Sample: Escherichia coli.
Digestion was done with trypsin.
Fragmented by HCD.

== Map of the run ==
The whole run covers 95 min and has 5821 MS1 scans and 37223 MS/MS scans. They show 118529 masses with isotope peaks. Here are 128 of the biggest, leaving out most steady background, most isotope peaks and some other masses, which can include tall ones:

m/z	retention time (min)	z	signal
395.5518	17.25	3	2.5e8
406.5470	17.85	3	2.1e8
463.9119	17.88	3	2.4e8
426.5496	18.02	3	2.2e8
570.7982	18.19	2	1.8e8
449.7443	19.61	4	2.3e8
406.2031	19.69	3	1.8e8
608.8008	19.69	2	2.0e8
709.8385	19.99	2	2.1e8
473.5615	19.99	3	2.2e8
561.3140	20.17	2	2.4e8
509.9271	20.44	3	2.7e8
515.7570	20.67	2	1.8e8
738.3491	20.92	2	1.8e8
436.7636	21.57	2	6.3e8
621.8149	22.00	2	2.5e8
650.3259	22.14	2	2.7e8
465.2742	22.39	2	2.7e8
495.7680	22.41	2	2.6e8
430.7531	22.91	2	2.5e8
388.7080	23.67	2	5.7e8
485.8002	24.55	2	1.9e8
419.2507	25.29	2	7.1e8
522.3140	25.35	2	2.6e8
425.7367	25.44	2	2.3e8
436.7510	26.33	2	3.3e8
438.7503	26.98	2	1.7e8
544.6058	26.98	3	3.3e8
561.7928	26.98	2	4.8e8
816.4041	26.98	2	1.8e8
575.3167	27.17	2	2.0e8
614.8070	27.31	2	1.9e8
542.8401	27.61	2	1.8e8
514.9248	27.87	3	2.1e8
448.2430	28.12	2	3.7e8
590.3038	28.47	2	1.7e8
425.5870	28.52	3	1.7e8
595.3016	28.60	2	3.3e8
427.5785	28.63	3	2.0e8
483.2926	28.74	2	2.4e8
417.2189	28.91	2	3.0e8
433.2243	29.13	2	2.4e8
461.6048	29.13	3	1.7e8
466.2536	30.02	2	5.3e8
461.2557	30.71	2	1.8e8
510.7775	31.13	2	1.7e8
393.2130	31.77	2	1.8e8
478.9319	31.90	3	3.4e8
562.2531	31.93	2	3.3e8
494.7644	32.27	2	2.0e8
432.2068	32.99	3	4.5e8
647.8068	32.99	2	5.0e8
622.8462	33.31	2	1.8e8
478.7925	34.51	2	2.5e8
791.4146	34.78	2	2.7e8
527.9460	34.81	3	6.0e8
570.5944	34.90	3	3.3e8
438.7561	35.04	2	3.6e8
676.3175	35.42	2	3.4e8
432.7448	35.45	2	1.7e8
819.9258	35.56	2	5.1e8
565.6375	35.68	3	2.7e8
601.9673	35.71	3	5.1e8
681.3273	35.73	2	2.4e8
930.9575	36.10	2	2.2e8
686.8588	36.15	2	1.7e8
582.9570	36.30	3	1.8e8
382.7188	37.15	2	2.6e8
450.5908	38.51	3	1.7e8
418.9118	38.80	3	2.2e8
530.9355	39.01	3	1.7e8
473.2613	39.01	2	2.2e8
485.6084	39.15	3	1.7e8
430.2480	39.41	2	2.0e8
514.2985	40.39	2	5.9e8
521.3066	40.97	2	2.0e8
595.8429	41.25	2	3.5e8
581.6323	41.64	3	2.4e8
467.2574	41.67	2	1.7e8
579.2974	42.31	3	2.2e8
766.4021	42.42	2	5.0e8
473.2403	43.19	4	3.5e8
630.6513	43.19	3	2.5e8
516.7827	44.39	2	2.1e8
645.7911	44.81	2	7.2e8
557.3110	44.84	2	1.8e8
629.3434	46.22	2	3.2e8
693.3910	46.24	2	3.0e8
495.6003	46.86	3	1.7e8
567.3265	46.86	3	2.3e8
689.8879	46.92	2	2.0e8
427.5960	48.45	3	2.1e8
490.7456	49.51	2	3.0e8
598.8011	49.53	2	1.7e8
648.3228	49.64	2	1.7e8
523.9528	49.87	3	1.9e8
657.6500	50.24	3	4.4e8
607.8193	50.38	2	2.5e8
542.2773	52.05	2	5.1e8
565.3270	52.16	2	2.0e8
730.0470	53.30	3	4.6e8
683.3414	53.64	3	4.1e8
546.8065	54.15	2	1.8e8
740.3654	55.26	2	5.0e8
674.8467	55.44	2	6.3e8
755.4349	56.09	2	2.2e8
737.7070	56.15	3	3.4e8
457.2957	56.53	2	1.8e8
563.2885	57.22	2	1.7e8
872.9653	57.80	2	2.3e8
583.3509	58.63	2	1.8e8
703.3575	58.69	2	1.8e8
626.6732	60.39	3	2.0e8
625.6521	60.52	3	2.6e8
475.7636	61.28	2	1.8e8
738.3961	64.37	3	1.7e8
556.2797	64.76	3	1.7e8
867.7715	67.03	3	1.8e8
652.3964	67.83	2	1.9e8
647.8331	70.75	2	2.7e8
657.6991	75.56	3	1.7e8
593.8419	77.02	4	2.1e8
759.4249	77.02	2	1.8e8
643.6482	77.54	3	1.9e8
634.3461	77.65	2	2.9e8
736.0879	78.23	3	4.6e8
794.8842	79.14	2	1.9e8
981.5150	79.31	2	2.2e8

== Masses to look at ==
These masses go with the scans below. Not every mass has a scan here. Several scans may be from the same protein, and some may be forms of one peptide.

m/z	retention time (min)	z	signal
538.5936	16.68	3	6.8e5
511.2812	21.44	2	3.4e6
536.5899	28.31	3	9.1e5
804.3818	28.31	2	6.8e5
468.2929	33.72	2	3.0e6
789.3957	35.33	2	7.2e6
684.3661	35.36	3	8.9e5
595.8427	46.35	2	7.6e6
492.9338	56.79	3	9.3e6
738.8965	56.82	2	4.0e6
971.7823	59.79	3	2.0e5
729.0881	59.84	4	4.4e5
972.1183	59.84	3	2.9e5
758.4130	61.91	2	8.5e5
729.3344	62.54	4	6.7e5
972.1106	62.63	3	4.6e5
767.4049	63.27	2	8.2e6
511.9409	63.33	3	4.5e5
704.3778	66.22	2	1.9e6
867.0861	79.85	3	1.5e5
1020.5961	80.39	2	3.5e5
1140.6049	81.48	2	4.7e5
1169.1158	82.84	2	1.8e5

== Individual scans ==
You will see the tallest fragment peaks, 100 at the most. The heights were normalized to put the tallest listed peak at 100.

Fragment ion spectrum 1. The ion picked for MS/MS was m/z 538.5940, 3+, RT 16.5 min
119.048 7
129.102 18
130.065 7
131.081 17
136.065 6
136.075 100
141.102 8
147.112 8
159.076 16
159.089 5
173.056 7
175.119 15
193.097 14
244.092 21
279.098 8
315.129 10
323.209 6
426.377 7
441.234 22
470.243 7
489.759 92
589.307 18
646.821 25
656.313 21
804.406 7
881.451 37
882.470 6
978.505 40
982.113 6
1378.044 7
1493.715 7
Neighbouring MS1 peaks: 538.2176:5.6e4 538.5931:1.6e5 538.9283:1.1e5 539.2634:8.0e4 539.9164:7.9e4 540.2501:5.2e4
What each peak is:
- 175.119: y1+
- 470.243: y3+
- 656.313: y5+
- 881.451: y7+
- 441.234: y7++
- 978.505: y8+
- 489.759: y8++
- 589.307: y11++
- 646.821: y12++
- 159.076: b2+
- 131.081: a2+
- 173.056: int. DG
- 244.092: int. DGA
- 279.098: int. YD
- 315.129: int. DGAA
- 323.209: int. PPK
- 136.075: immonium Y
Putative peptide: TGYDGAAPPKGETH[Carbamidomethyl]R
Assignment confidence: 70%
Other possibilities: other (prob. 30%)
Source protein: UPF0098 protein YbhB (ybhB, P12994), if the peptide is right

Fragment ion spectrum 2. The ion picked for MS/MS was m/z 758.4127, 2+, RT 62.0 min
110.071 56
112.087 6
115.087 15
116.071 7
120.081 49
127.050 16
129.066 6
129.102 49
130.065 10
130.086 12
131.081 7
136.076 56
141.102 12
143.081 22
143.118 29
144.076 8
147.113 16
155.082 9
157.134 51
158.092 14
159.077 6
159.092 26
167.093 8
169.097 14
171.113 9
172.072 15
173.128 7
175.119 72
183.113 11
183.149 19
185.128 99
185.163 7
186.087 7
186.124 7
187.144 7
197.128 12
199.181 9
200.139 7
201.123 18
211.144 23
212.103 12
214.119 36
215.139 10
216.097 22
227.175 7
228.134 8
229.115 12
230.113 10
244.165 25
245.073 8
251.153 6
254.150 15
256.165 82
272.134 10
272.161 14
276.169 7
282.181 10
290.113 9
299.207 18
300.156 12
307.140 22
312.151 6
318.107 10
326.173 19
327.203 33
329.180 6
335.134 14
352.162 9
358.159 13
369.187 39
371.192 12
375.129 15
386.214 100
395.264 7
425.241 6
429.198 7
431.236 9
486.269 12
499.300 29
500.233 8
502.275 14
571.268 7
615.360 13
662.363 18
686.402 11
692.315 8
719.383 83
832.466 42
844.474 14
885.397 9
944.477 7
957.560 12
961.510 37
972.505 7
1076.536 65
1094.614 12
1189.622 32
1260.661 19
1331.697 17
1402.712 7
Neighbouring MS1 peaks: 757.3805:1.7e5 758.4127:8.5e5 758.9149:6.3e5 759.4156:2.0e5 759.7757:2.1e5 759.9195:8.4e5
What each peak is:
- 175.119: y1+
- 386.214: y3+
- 499.300: y4+
- 662.363: y5+
- 719.383: y6+
- 832.466: y7+
- 961.510: y8+
- 1076.536: y9+
- 1189.622: y10+
- 1260.661: y11+
- 1331.697: y12+
- 185.128: b2+
- 256.165: b3+
- 327.203: b4+
- 158.092: y1-NH3+
- 272.134: y2-NH3+
- 369.187: y3-NH3+
- 944.477: y8-NH3+
- 157.134: a2+
- 299.207: a4+
- 115.087: int. AA-CO
- 143.081: int. AA
- 143.118: int. LG-CO
- 171.113: int. LG
- 183.149: int. IP-CO
- 211.144: int. IP
- 212.103: int. PN
- 214.119: int. AAA
- 300.156: int. ALD
- 358.159: int. LDE
- 371.192: int. AALD
- 429.198: int. ALDE
- 112.087: immonium R-NH3
- 136.076: immonium Y
Putative peptide: IAAALDELGYIPNR
Assignment confidence: 99%
Other possibilities: none close
Source protein: HTH-type transcriptional regulator GntR (gntR, P0ACP5)

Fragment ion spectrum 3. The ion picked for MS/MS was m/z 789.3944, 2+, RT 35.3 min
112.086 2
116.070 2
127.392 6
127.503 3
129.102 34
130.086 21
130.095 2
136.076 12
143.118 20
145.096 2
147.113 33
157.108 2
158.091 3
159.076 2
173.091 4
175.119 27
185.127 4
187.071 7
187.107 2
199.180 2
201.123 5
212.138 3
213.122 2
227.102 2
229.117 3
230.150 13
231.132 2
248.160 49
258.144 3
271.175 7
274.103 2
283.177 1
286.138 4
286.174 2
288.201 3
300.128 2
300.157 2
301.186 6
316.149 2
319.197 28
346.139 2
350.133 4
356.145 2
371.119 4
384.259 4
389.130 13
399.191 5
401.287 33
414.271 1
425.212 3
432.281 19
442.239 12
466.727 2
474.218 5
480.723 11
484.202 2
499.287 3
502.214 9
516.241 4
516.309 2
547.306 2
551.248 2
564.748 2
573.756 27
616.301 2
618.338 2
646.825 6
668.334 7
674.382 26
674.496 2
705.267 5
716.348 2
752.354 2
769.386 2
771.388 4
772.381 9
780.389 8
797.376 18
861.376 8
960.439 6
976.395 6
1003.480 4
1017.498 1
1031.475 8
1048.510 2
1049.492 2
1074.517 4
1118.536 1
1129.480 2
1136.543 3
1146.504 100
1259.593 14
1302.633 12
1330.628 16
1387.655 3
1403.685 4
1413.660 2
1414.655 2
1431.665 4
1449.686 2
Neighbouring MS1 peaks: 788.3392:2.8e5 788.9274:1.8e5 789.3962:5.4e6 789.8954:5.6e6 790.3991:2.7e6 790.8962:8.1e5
What each peak is:
- 147.113: y1+
- 248.160: y2+
- 319.197: y3+
- 432.281: y4+
- 547.306: y5+
- 618.338: y6+
- 1136.543: y10+
- 646.825: y11++
- 286.138: b2+
- 442.239: b3+
- 668.334: b5+
- 797.376: b6+
- 399.191: b6++
- 960.439: b7+
- 480.723: b7++
- 1031.475: b8+
- 516.241: b8++
- 1146.504: b9+
- 573.756: b9++
- 1259.593: b10+
- 1330.628: b11+
- 1431.665: b12+
- 129.102: y1-H2O+
- 130.086: y1-NH3+
- 230.150: y2-H2O+
- 231.132: y2-NH3+
- 301.186: y3-H2O+
- 414.271: y4-H2O+
- 1118.536: y10-H2O+
- 425.212: b3-NH3+
- 1129.480: b9-NH3+
- 564.748: b9-H2O++
- 1413.660: b12-H2O+
- 1414.655: b12-NH3+
- 143.118: a1+
- 258.144: a2+
- 769.386: a6+
- 1003.480: a8+
- 1302.633: a11+
- 780.389: precursor-H2O++
- 145.096: int. AT-CO
- 159.076: int. AD-CO
- 173.091: int. AT
- 185.127: int. IA
- 187.071: int. AD
- 201.123: int. DI-CO
- 227.102: int. PE
- 229.117: int. DI
- 286.174: int. IAT
- 300.157: int. ADI
- 350.133: int. YAD
- 356.145: int. PEE
- 705.267: int. PEEYAD
- 112.086: immonium R-NH3
- 136.076: immonium Y
Putative peptide: [Carbamidomethyl]-IDRPEEYADIATK
Assignment confidence: 60%
Other possibilities: ID[Carbamidomethyl]RPEEYADIATK (prob. 10%); other (prob. 30%)
Source protein: UPF0227 protein YcfP (ycfP, P0A8E3), if the peptide is right

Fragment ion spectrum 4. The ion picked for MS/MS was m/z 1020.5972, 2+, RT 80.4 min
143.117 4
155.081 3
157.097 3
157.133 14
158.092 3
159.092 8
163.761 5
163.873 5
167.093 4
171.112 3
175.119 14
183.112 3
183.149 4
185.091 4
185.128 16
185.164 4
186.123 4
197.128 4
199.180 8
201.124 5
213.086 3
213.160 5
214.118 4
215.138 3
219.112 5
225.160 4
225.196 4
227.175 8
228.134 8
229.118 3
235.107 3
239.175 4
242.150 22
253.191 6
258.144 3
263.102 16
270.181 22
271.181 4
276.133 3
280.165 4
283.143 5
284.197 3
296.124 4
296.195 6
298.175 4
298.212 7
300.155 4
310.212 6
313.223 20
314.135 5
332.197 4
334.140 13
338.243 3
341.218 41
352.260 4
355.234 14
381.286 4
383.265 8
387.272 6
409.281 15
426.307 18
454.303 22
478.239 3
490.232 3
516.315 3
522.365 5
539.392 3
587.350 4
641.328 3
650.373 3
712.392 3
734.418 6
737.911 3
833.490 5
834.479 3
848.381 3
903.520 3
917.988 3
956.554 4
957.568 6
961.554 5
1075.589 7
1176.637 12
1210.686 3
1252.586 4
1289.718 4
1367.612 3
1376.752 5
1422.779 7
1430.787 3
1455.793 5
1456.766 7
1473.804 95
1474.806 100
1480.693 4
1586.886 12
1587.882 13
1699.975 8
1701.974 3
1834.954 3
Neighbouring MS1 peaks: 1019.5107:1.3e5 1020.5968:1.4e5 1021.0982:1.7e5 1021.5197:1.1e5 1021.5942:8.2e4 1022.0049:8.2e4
What each peak is:
- 175.119: y1+
- 387.272: y3+
- 516.315: y4+
- 587.350: y5+
- 734.418: y6+
- 833.490: y7+
- 961.554: y8+
- 1075.589: y9+
- 1176.637: y10+
- 1289.718: y11+
- 1376.752: y12+
- 1473.804: y13+
- 1586.886: y14+
- 1699.975: y15+
- 185.128: b2+
- 242.150: b3+
- 341.218: b4+
- 454.303: b5+
- 158.092: y1-NH3+
- 1455.793: y13-H2O+
- 1456.766: y13-NH3+
- 157.133: a2+
- 313.223: a4+
- 426.307: a5+
- 270.181: int. IGV
- 280.165: int. LPS-H2O
- 298.175: int. LPS
- 300.155: int. AEV
- 383.265: int. IGVL
- 641.328: int. PSLTNQ
- 1474.806: y13+ M+1
- 1587.882: y14+ M+1
Putative peptide: AIGVLLPSLTNQVFAEVLR
Assignment confidence: 99%
Other possibilities: none close
Source protein: HTH-type transcriptional regulator GntR (gntR, P0ACP5)

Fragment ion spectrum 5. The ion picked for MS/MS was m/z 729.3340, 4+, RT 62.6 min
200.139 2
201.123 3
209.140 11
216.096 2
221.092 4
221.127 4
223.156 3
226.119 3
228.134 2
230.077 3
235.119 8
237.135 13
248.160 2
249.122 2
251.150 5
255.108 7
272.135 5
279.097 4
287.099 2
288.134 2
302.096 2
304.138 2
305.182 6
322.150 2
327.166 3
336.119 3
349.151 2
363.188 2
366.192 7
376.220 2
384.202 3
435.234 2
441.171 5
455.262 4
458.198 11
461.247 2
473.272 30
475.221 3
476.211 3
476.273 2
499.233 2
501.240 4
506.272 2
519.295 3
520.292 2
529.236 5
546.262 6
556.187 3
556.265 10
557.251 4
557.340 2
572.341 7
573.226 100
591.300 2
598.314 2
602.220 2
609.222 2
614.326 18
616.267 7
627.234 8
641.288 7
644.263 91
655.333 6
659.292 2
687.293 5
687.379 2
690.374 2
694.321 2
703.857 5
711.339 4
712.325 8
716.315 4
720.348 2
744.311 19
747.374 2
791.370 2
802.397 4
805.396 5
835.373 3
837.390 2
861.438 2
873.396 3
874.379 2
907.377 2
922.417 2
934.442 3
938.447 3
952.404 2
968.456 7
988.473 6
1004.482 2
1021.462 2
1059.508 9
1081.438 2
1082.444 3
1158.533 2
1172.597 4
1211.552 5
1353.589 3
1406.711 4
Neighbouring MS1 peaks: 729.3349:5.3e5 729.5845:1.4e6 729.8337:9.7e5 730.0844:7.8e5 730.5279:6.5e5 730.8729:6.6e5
What each peak is:
- 248.160: y2+
- 305.182: y3+
- 376.220: y4+
- 473.272: y5+
- 572.341: y6+
- 802.397: y8+
- 988.473: y9+
- 1059.508: y10+
- 1172.597: y11+
- 655.333: y12++
- 1406.711: y13+
- 703.857: y13++
- 747.374: y14++
- 1004.482: y19++
- 237.135: b2+
- 384.202: b3+
- 499.233: b4+
- 687.293: b6+
- 744.311: b7+
- 907.377: b8+
- 455.262: y5-H2O+
- 228.134: y5-H2O++
- 938.447: y18-NH3++
- 366.192: b3-H2O+
- 209.140: a2+
- 716.315: a7+
- 226.119: int. PAG
- 287.099: int. GDN
- 322.150: int. SPH
- 327.166: int. PAGT
- 336.119: int. GYD
- 435.234: int. ISPH
- 720.348: int. PHLAWD
Putative peptide: HVFN[Deamidated]GMGYDGDNISPHLAWDDVPAGTK
Assignment confidence: 98%
Other possibilities: none close
Source protein: UPF0098 protein YbhB (ybhB, P12994)

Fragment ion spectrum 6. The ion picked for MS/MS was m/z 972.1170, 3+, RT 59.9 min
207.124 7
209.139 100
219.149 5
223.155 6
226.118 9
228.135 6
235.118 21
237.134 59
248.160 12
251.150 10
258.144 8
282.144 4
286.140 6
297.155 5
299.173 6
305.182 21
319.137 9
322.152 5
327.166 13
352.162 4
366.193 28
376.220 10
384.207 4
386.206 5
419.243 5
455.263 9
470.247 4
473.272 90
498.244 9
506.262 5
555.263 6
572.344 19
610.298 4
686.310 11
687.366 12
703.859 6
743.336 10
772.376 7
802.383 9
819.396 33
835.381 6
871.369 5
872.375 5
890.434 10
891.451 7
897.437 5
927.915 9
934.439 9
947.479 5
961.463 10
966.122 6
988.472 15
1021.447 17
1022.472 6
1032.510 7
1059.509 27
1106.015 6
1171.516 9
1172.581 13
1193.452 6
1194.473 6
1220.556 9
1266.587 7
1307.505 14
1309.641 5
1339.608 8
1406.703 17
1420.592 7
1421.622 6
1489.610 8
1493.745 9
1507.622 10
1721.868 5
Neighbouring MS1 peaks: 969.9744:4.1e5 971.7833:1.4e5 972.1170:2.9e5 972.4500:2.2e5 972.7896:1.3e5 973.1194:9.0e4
What each peak is:
- 248.160: y2+
- 305.182: y3+
- 376.220: y4+
- 473.272: y5+
- 572.344: y6+
- 687.366: y7+
- 802.383: y8+
- 988.472: y9+
- 1059.509: y10+
- 1172.581: y11+
- 1309.641: y12+
- 1406.703: y13+
- 703.859: y13++
- 1493.745: y14+
- 237.134: b2+
- 384.207: b3+
- 498.244: b4+
- 555.263: b5+
- 686.310: b6+
- 743.336: b7+
- 1193.452: b11+
- 1307.505: b12+
- 1420.592: b13+
- 1507.622: b14+
- 871.369: b16++
- 927.915: b17++
- 1171.516: b21++
- 455.263: y5-H2O+
- 228.135: y5-H2O++
- 1106.015: y21-NH3++
- 366.193: b3-H2O+
- 1489.610: b14-H2O+
- 209.139: a2+
- 470.247: a4+
- 966.122: precursor-NH3+++
- 207.124: int. PH-CO
- 223.155: int. HL-CO
- 226.118: int. PAG
- 235.118: int. PH
- 251.150: int. HL
- 319.137: int. FNG
- 322.152: int. SPH
- 327.166: int. PAGT
Putative peptide: HVFNGMGYDGDNISPHLAWDDVPAGTK as its M+1 isotope
Assignment confidence: 99%
Other possibilities: none close
Source protein: UPF0098 protein YbhB (ybhB, P12994)

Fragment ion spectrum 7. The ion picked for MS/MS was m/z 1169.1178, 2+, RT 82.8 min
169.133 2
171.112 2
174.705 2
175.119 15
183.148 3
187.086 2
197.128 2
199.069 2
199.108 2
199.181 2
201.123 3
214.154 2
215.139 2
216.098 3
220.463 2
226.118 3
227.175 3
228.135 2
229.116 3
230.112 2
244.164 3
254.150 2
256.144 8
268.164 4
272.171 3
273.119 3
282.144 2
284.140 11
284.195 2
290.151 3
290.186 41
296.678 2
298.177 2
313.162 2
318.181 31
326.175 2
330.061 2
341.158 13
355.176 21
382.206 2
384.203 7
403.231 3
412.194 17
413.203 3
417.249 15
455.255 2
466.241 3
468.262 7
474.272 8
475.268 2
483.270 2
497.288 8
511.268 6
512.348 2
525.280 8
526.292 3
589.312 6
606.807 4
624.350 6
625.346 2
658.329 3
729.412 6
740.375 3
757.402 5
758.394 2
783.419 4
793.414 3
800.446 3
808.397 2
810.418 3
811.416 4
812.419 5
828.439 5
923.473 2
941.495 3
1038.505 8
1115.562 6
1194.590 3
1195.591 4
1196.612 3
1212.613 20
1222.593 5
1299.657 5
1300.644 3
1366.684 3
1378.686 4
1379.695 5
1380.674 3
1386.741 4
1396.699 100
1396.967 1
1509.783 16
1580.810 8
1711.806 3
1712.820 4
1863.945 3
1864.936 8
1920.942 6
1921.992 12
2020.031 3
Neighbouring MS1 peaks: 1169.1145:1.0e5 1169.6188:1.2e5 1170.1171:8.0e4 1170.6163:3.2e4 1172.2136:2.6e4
What each peak is:
- 175.119: y1+
- 403.231: y3+
- 589.312: y4+
- 1115.562: y9+
- 1212.613: y10+
- 606.807: y10++
- 1299.657: y11+
- 1396.699: y12+
- 1509.783: y13+
- 1580.810: y14+
- 1863.945: y16+
- 2020.031: y18+
- 171.112: b1+
- 318.181: b2+
- 417.249: b3+
- 474.272: b4+
- 757.402: b6+
- 828.439: b7+
- 273.119: y2-NH3+
- 758.394: y6-NH3+
- 1194.590: y10-H2O+
- 1195.591: y10-NH3+
- 1378.686: y12-H2O+
- 923.473: y16-H2O++
- 810.418: b7-H2O+
- 290.186: a2+
- 729.412: a6+
- 800.446: a7+
- 201.123: int. LD-CO
- 229.116: int. LD
- 254.150: int. VGP
- 256.144: int. PW-CO
- 282.144: int. PSP
- 284.140: int. PW
- 298.177: int. LPS
- 341.158: int. GPW
- 355.176: int. PWA
- 412.194: int. GPWA
- 468.262: int. PWAL
- 1379.695: y12-H2O+ M+1
Putative peptide: [Carbamidomethyl]-LFVGPWALPSPPWGSVWLDR
Assignment confidence: 85%
Other possibilities: other (prob. 15%)
Source protein: Tat proofreading chaperone DmsD (dmsD, P69854)

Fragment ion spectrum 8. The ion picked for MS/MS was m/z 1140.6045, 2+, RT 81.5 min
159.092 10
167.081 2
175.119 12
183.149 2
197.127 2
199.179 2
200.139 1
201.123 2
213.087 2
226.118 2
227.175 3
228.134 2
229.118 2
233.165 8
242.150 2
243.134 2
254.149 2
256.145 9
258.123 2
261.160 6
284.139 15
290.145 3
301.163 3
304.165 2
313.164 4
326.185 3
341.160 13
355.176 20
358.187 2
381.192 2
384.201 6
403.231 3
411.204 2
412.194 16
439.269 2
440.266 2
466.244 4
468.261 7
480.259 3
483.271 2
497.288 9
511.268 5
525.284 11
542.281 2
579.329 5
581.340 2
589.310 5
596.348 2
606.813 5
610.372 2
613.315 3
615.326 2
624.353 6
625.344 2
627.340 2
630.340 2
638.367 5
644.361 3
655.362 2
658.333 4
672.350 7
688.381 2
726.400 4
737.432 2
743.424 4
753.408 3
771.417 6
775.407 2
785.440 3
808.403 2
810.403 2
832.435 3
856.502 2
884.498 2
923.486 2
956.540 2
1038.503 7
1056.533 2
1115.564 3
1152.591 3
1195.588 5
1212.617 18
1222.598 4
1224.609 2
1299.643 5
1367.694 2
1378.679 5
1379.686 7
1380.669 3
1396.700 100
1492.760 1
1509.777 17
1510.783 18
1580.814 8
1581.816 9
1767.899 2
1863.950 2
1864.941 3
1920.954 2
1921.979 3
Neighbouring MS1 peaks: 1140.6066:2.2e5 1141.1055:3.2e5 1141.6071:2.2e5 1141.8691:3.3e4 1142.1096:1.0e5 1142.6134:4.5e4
Compared with scan 7, this peptide measures about 57.03 Da lighter. Shared peaks include scan 7's y9+, y10+, y10++, y11+, y12+, y13+, y14+ and y16+. Moved by the same mass: that scan's b2+ to 261.160, b7+ to 771.417.
What each peak is:
- 175.119: y1+
- 290.145: y2+
- 403.231: y3+
- 589.310: y4+
- 688.381: y5+
- 775.407: y6+
- 832.435: y7+
- 1115.564: y9+
- 1212.617: y10+
- 606.813: y10++
- 1299.643: y11+
- 1396.700: y12+
- 1509.777: y13+
- 1580.814: y14+
- 1863.950: y16+
- 1920.954: y17+
- 261.160: b2+
- 771.417: b7+
- 884.498: b8+
- 1195.588: y10-NH3+
- 1378.679: y12-H2O+
- 1379.686: y12-NH3+
- 1492.760: y13-NH3+
- 923.486: y16-H2O++
- 753.408: b7-H2O+
- 233.165: a2+
- 743.424: a7+
- 856.502: a8+
- 201.123: int. LD-CO
- 229.118: int. LD
- 254.149: int. VGP
- 256.145: int. PW-CO
- 258.123: int. WA
- 284.139: int. PW
- 304.165: int. FVG
- 341.160: int. GPW
- 355.176: int. PWA
- 381.192: int. PPW
- 412.194: int. GPWA
- 468.261: int. PWAL
- 159.092: immonium W
- 1510.783: y13+ M+1
- 1581.816: y14+ M+1
- 1864.941: y16+ M+1
Putative peptide: LFVGPWALPSPPWGSVWLDR
Assignment confidence: 99%
Other possibilities: none close
Source protein: Tat proofreading chaperone DmsD (dmsD, P69854)

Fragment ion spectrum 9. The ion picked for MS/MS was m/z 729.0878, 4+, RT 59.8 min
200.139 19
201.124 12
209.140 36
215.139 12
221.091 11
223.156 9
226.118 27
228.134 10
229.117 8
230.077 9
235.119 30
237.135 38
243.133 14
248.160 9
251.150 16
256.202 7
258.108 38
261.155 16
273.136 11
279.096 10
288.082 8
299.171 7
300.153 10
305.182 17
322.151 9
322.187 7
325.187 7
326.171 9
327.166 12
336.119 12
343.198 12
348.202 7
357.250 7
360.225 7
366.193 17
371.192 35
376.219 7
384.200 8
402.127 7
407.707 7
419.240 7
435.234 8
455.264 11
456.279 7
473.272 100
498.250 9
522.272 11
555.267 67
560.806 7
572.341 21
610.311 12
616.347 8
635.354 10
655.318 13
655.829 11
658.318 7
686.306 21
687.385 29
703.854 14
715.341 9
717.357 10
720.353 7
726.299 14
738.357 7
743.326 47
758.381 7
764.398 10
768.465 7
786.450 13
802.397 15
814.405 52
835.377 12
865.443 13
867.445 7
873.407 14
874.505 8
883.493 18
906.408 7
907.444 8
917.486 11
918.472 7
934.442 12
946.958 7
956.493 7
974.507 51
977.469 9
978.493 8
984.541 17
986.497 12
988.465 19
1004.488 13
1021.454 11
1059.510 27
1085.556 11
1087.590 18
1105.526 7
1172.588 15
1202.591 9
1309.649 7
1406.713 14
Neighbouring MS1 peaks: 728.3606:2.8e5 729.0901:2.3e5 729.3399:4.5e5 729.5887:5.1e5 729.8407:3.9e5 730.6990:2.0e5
Compared with scan 5, this peptide measures about 0.98 Da lighter. The peaks in common include that scan's y8+, y9+, y10+, y11+, y12++, y13+, y13++ and y19++. Moved by the same mass: scan 5's b4+ to 498.250, b6+ to 686.306, b7+ to 743.326, b8+ to 906.408.
What each peak is:
- 248.160: y2+
- 305.182: y3+
- 376.219: y4+
- 473.272: y5+
- 572.341: y6+
- 802.397: y8+
- 988.465: y9+
- 1059.510: y10+
- 1172.588: y11+
- 1309.649: y12+
- 655.318: y12++
- 1406.713: y13+
- 703.854: y13++
- 946.958: y18++
- 1004.488: y19++
- 237.135: b2+
- 384.200: b3+
- 498.250: b4+
- 555.267: b5+
- 686.306: b6+
- 743.326: b7+
- 906.408: b8+
- 455.264: y5-H2O+
- 228.134: y5-H2O++
- 738.357: y14-H2O++
- 1105.526: y21-H2O++
- 366.193: b3-H2O+
- 726.299: b7-NH3+
- 209.140: a2+
- 226.118: int. PAG
- 288.082: int. DGD
- 322.151: int. SPH
- 322.187: int. HLA
- 325.187: int. VPAG
- 327.166: int. PAGT
- 336.119: int. GYD
- 348.202: int. PHL
- 402.127: int. DGDN
- 419.240: int. PHLA
- 435.234: int. ISPH
Putative peptide: HVFNGMGYDGDNISPHLAWDDVPAGTK
Assignment confidence: 99%
Other possibilities: none close
Source protein: UPF0098 protein YbhB (ybhB, P12994)
Apparently also in the isolation window: AGELIGMVAQQVGGK (2+, m/z 729.39): b3+ 258.108, y3+ 261.155, y4+ 360.225, b4+ 371.192, y8+ 786.450, y9+ 917.486, y10+ 974.507, y11+ 1087.590

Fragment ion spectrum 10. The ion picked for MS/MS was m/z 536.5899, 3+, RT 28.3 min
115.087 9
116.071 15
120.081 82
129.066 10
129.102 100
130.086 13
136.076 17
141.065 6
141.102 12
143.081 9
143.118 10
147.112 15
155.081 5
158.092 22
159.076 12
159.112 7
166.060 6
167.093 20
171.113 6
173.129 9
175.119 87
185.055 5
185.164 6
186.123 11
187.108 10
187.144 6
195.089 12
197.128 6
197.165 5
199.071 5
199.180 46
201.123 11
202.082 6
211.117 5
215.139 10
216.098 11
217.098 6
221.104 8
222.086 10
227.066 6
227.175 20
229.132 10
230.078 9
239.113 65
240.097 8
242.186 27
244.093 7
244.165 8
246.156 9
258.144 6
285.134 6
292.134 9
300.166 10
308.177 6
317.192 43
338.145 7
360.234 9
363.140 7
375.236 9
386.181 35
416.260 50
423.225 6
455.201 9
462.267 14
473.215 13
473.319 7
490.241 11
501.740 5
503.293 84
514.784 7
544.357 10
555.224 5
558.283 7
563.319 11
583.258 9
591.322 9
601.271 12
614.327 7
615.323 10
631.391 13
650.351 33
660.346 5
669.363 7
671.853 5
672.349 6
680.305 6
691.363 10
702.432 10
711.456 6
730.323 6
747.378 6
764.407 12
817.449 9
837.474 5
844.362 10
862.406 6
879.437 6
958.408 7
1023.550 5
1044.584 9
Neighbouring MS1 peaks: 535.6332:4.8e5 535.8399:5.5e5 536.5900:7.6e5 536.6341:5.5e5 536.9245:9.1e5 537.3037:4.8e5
What each peak is:
- 175.119: y1+
- 246.156: y2+
- 317.192: y3+
- 416.260: y4+
- 503.293: y5+
- 764.407: y7+
- 879.437: y8+
- 239.113: b2+
- 386.181: b3+
- 473.215: b4+
- 601.271: b5+
- 844.362: b7+
- 958.408: b8+
- 158.092: y1-NH3+
- 229.132: y2-NH3+
- 300.166: y3-NH3+
- 747.378: y7-NH3+
- 862.406: y8-NH3+
- 221.104: b2-H2O+
- 455.201: b4-H2O+
- 583.258: b5-H2O+
- 292.134: b5-H2O++
- 211.117: a2+
- 115.087: int. AA-CO
- 143.081: int. AA
- 143.118: int. VA-CO
- 159.112: int. SV-CO
- 171.113: int. VA
- 187.108: int. SV
- 202.082: int. DN-CO
- 216.098: int. SQ
- 230.078: int. DN
- 244.093: int. QD
- 258.144: int. SVA
- 285.134: int. HF
- 120.081: immonium F
Putative peptide: THFSQQDNFSVAAR
Assignment confidence: 99%
Other possibilities: none close
Source protein: Tat proofreading chaperone DmsD (dmsD, P69854)

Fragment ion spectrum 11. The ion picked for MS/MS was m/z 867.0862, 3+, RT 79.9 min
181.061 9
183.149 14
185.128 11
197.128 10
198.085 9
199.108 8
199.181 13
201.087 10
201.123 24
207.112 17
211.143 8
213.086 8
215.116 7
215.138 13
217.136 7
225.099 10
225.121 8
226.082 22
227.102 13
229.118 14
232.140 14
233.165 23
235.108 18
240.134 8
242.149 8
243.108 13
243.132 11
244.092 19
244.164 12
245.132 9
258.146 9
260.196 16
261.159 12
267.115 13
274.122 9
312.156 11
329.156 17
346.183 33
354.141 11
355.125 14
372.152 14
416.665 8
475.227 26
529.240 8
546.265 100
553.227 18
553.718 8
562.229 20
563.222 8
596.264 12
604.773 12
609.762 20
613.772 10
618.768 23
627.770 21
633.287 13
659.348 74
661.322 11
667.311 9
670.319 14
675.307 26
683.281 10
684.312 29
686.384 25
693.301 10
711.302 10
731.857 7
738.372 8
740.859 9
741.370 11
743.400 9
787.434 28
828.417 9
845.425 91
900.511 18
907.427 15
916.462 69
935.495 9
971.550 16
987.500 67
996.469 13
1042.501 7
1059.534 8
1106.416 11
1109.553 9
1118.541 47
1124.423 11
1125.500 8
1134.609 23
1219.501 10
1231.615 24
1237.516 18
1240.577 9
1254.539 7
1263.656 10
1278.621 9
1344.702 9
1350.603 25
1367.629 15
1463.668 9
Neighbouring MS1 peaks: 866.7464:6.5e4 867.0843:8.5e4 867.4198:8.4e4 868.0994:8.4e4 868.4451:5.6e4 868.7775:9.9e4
What each peak is:
- 232.140: y2+
- 346.183: y3+
- 475.227: y4+
- 546.265: y5+
- 659.348: y6+
- 845.425: y7+
- 916.462: y8+
- 987.500: y9+
- 1118.541: y10+
- 1231.615: y11+
- 1344.702: y12+
- 243.108: b2+
- 372.152: b3+
- 1254.539: b11+
- 627.770: b11++
- 1367.629: b12+
- 684.312: b12++
- 740.859: b13++
- 329.156: y3-NH3+
- 529.240: y5-NH3+
- 225.099: b2-H2O+
- 226.082: b2-NH3+
- 354.141: b3-H2O+
- 355.125: b3-NH3+
- 416.665: b7-H2O++
- 1124.423: b10-NH3+
- 562.229: b10-H2O++
- 1237.516: b11-NH3+
- 618.768: b11-H2O++
- 1350.603: b12-NH3+
- 675.307: b12-H2O++
- 1463.668: b13-NH3+
- 731.857: b13-H2O++
- 215.116: a2+
- 185.128: int. LA
- 199.108: int. EP-CO
- 201.087: int. AE
- 201.123: int. SL
- 217.136: int. LM-CO
- 227.102: int. EP
- 240.134: int. GSL-H2O
- 244.092: int. NE
- 245.132: int. LM
- 258.146: int. GSL
- 274.122: int. MAA
- 683.281: int. PEDHFG
Putative peptide: QNEPEDHFGSLLLMAAWLAENGR as its M+1 isotope
Assignment confidence: 99%
Other possibilities: none close
Source protein: Tat proofreading chaperone DmsD (dmsD, P69854)

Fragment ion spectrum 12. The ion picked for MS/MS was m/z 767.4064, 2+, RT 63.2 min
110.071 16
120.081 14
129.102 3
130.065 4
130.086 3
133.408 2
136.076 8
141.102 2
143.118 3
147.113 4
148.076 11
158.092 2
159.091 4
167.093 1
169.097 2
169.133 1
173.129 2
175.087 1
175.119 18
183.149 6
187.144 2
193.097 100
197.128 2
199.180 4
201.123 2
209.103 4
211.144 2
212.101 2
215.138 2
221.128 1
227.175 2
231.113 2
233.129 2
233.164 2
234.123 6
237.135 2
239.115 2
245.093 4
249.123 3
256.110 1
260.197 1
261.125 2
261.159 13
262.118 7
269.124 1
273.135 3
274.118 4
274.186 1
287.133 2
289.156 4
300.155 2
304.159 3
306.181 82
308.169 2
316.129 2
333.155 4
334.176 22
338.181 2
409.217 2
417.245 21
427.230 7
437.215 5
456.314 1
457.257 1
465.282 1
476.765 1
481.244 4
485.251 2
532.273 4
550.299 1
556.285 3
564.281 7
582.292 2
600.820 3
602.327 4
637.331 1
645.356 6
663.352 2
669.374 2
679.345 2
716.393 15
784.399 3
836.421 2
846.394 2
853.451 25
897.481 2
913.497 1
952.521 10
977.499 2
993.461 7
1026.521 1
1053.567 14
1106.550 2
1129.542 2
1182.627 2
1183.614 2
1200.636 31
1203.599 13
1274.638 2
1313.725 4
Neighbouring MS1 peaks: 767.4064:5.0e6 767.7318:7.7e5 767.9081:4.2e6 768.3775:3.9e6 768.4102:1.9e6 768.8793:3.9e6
What each peak is:
- 175.119: y1+
- 304.159: y2+
- 417.245: y3+
- 532.273: y4+
- 645.356: y5+
- 716.393: y6+
- 853.451: y7+
- 427.230: y7++
- 952.521: y8+
- 476.765: y8++
- 1053.567: y9+
- 1200.636: y10+
- 600.820: y10++
- 1313.725: y11+
- 334.176: b2+
- 481.244: b3+
- 582.292: b4+
- 158.092: y1-NH3+
- 287.133: y2-NH3+
- 836.421: y7-NH3+
- 1182.627: y10-H2O+
- 1183.614: y10-NH3+
- 564.281: b4-H2O+
- 663.352: b5-H2O+
- 193.097: a1+
- 306.181: a2+
- 173.129: int. TV-CO
- 201.123: int. TV
- 209.103: int. HA
- 221.128: int. FT-CO
- 231.113: int. FT-H2O
- 233.164: int. IF-CO
- 237.135: int. VH
- 249.123: int. FT
- 261.159: int. IF
- 300.155: int. ALD
- 308.169: int. VHA
- 338.181: int. TVH
- 409.217: int. TVHA
- 437.215: int. HALD
- 485.251: int. FTVH
- 110.071: immonium H
- 120.081: immonium F
- 136.076: immonium Y
Putative peptide: [Carbamidomethyl]-YIFTVHALDIER
Assignment confidence: 85%
Other possibilities: other (prob. 15%)
Source protein: UPF0098 protein YbhB (ybhB, P12994)

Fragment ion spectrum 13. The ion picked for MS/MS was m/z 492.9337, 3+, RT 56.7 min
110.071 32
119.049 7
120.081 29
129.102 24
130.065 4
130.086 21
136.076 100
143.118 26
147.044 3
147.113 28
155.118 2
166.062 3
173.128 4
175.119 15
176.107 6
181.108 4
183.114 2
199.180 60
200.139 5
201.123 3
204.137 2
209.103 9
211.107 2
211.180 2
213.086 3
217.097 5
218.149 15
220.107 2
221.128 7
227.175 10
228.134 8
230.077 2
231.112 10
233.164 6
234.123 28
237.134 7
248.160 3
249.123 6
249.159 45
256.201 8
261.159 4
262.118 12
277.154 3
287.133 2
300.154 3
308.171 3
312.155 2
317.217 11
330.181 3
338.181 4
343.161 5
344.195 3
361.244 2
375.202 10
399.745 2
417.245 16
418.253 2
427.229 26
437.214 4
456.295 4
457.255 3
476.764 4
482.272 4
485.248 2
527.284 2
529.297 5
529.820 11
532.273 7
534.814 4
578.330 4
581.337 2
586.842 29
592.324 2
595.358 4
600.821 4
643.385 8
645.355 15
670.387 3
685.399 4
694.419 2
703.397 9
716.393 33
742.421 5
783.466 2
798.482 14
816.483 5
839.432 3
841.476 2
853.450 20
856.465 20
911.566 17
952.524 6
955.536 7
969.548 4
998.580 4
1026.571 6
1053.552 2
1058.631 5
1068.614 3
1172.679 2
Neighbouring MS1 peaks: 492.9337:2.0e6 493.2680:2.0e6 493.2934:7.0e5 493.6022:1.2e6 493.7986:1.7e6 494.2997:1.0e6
Compared with scan 12, this peptide measures about 57.02 Da lighter. Shared peaks include that scan's y4+, y5+, y6+, y7+, y7++, y8+, y8++ and y10++. Moved by the same mass: scan 12's b2+ to 277.154.
What each peak is:
- 175.119: y1+
- 417.245: y3+
- 532.273: y4+
- 645.355: y5+
- 716.393: y6+
- 853.450: y7+
- 427.229: y7++
- 952.524: y8+
- 476.764: y8++
- 527.284: y9++
- 600.821: y10++
- 277.154: b2+
- 287.133: y2-NH3+
- 249.159: a2+
- 300.154: int. ALD
- 308.171: int. VHA
- 338.181: int. TVH
- 437.214: int. HALD
- 485.248: int. FTVH
- 110.071: immonium H
- 120.081: immonium F
- 136.076: immonium Y
Putative peptide: YIFTVHALDIER
Assignment confidence: 99%
Other possibilities: none close
Source protein: UPF0098 protein YbhB (ybhB, P12994)

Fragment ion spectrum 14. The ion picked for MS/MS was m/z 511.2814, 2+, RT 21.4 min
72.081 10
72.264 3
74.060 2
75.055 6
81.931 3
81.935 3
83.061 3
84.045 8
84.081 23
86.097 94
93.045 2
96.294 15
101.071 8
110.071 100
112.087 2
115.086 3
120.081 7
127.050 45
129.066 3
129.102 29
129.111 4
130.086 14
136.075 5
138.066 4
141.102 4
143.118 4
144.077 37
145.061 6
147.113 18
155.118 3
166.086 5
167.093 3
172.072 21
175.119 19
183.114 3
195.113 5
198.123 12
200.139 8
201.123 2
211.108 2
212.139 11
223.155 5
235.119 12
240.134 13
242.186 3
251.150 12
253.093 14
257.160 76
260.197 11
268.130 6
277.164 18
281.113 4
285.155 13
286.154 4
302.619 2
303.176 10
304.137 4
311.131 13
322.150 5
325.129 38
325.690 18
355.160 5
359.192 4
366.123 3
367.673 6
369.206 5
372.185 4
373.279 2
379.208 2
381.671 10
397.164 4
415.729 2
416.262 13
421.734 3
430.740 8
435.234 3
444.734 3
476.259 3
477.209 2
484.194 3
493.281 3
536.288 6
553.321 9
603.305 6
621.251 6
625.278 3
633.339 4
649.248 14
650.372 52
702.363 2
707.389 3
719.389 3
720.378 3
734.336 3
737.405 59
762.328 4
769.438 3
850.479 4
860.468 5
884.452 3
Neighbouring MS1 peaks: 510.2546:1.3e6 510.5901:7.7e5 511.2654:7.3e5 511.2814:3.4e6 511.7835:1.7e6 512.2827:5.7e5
What each peak is:
- 175.119: y1+
- 303.176: y2+
- 416.262: y3+
- 553.321: y4+
- 277.164: y4++
- 650.372: y5+
- 325.690: y5++
- 737.405: y6+
- 369.206: y6++
- 172.072: b1+
- 285.155: b2+
- 372.185: b3+
- 719.389: b6+
- 286.154: y2-NH3+
- 536.288: y4-NH3+
- 720.378: y6-NH3+
- 268.130: b2-NH3+
- 355.160: b3-NH3+
- 702.363: b6-NH3+
- 144.077: a1+
- 257.160: a2+
- 183.114: int. IS-H2O
- 201.123: int. IS
- 223.155: int. HL-CO
- 235.119: int. PH
- 251.150: int. HL
- 304.137: int. SPH-H2O
- 322.150: int. SPH
- 379.208: int. HLQ
- 435.234: int. ISPH
- 476.259: int. PHLQ
- 84.045: immonium Q-NH3
- 86.097: immonium L/I
- 101.071: immonium Q
- 110.071: immonium H
- 112.087: immonium R-NH3
Putative peptide: [Carbamidomethyl]-NISPHLQR
Assignment confidence: 80%
Other possibilities: other (prob. 20%)
Source protein: UPF0227 protein YcfP (ycfP, P0A8E3), if the peptide is right

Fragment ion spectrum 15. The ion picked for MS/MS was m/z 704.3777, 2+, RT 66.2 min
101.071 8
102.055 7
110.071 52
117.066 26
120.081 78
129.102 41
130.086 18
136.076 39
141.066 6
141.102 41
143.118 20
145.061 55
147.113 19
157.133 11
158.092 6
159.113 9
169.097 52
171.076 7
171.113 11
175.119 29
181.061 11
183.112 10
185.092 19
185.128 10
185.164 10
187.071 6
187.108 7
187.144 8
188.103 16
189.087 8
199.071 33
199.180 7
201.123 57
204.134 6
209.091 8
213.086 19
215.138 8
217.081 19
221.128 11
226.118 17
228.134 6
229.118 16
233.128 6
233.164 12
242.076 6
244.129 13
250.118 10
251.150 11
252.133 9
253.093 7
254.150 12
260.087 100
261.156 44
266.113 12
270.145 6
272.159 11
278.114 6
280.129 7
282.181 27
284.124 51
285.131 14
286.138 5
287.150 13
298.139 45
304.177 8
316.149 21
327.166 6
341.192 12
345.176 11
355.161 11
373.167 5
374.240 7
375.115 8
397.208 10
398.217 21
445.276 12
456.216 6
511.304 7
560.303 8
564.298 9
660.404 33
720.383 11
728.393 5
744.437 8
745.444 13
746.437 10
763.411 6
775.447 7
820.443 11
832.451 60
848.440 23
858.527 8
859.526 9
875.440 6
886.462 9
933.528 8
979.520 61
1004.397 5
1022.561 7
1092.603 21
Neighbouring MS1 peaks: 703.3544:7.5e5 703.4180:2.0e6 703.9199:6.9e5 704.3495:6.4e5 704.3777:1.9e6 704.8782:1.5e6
What each peak is:
- 175.119: y1+
- 660.404: y6+
- 832.451: y8+
- 979.520: y9+
- 1092.603: y10+
- 217.081: b2+
- 316.149: b3+
- 158.092: y1-NH3+
- 199.071: b2-H2O+
- 298.139: b3-H2O+
- 102.055: a1+
- 189.087: a2+
- 242.076: int. GDS-H2O
- 260.087: int. GDS
- 120.081: immonium F
Putative peptide: ESVLFGDSTLALR
Assignment confidence: 99%
Other possibilities: none close
Source protein: Tat proofreading chaperone DmsD (dmsD, P69854)

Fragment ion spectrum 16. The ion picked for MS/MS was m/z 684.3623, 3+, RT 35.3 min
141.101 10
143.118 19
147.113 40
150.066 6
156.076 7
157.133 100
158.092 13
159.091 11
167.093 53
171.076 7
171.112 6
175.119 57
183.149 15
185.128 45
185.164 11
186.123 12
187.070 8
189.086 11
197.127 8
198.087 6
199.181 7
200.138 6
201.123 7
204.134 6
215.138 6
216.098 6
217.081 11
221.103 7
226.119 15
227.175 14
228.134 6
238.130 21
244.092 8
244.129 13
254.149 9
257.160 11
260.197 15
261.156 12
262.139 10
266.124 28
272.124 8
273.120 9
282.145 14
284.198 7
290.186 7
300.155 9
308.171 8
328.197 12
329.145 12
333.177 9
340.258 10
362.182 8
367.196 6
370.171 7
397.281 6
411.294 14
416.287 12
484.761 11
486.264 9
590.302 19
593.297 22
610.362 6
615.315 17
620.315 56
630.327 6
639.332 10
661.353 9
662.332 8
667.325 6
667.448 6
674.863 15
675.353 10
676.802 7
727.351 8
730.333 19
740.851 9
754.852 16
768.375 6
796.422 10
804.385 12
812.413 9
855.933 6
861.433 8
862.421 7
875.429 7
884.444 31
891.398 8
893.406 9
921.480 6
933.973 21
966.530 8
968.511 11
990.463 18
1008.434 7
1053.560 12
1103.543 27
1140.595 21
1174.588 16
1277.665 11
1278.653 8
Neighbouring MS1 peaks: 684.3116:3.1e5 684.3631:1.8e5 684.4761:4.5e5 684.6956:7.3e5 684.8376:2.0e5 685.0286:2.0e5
What each peak is:
- 147.113: y1+
- 260.197: y2+
- 416.287: y4+
- 796.422: y7+
- 966.530: y9+
- 1053.560: y10+
- 1140.595: y11+
- 1277.665: y12+
- 639.332: y12++
- 674.863: y13++
- 812.413: y16++
- 855.933: y17++
- 884.444: y18++
- 933.973: y19++
- 185.128: b2+
- 284.198: b3+
- 257.160: y5-H2O++
- 630.327: y12-H2O++
- 875.429: y18-H2O++
- 157.133: a2+
- 198.087: int. SGA-H2O
- 216.098: int. SGA
- 226.119: int. VGS-H2O
- 244.129: int. VGS
- 272.124: int. DGV
- 273.120: int. GSGA
- 308.171: int. GIH
Putative peptide: AIVGSGAFAHSSGIHQDGVLK
Assignment confidence: 99%
Other possibilities: none close
Source protein: 2-isopropylmalate synthase (leuA, Q8X9Z8)

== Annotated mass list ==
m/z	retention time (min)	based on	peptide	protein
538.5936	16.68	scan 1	TGYDGAAPPKGETH[Carbamidomethyl]R (uncertain)	ybhB, if the peptide is right
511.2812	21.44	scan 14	[Carbamidomethyl]-NISPHLQR (uncertain)	ycfP, if the peptide is right
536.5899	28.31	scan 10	THFSQQDNFSVAAR	dmsD
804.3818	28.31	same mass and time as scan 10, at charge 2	THFSQQDNFSVAAR	dmsD
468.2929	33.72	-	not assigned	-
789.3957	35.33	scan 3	[Carbamidomethyl]-IDRPEEYADIATK (uncertain)	ycfP, if the peptide is right
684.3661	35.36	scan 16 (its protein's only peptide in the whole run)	AIVGSGAFAHSSGIHQDGVLK	leuA (rests on one peptide)
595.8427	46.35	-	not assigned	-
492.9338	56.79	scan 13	YIFTVHALDIER	ybhB
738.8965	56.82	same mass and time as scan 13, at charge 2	YIFTVHALDIER	ybhB
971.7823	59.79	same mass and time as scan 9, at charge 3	HVFNGMGYDGDNISPHLAWDDVPAGTK	ybhB
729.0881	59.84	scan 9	HVFNGMGYDGDNISPHLAWDDVPAGTK	ybhB
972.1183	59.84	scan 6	HVFNGMGYDGDNISPHLAWDDVPAGTK as its M+1 isotope	ybhB
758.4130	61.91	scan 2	IAAALDELGYIPNR	gntR
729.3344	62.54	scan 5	HVFN[Deamidated]GMGYDGDNISPHLAWDDVPAGTK	ybhB
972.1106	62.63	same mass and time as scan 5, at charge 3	HVFN[Deamidated]GMGYDGDNISPHLAWDDVPAGTK	ybhB
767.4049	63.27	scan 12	[Carbamidomethyl]-YIFTVHALDIER	ybhB
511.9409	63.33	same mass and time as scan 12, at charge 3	[Carbamidomethyl]-YIFTVHALDIER	ybhB
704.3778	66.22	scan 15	ESVLFGDSTLALR	dmsD
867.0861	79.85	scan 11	QNEPEDHFGSLLLMAAWLAENGR as its M+1 isotope	dmsD
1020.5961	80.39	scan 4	AIGVLLPSLTNQVFAEVLR	gntR
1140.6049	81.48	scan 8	LFVGPWALPSPPWGSVWLDR	dmsD
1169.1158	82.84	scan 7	[Carbamidomethyl]-LFVGPWALPSPPWGSVWLDR	dmsD

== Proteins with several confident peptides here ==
- Scans 2 and 4: 2 peptides of HTH-type transcriptional regulator GntR (gntR, P0ACP5). These scans cover residues 40-53 and 65-83 of its 331 residues.
- Scans 5, 6, 9, 12 and 13: 2 peptides of UPF0098 protein YbhB (ybhB, P12994). These scans cover residues 18-44 and 116-127 of its 158 residues. Scan 1 may belong here too.
- Scans 7, 8, 10, 11 and 15: 4 peptides of Tat proofreading chaperone DmsD (dmsD, P69854). These scans cover residues 2-15, 75-107 and 121-143 of its 204 residues.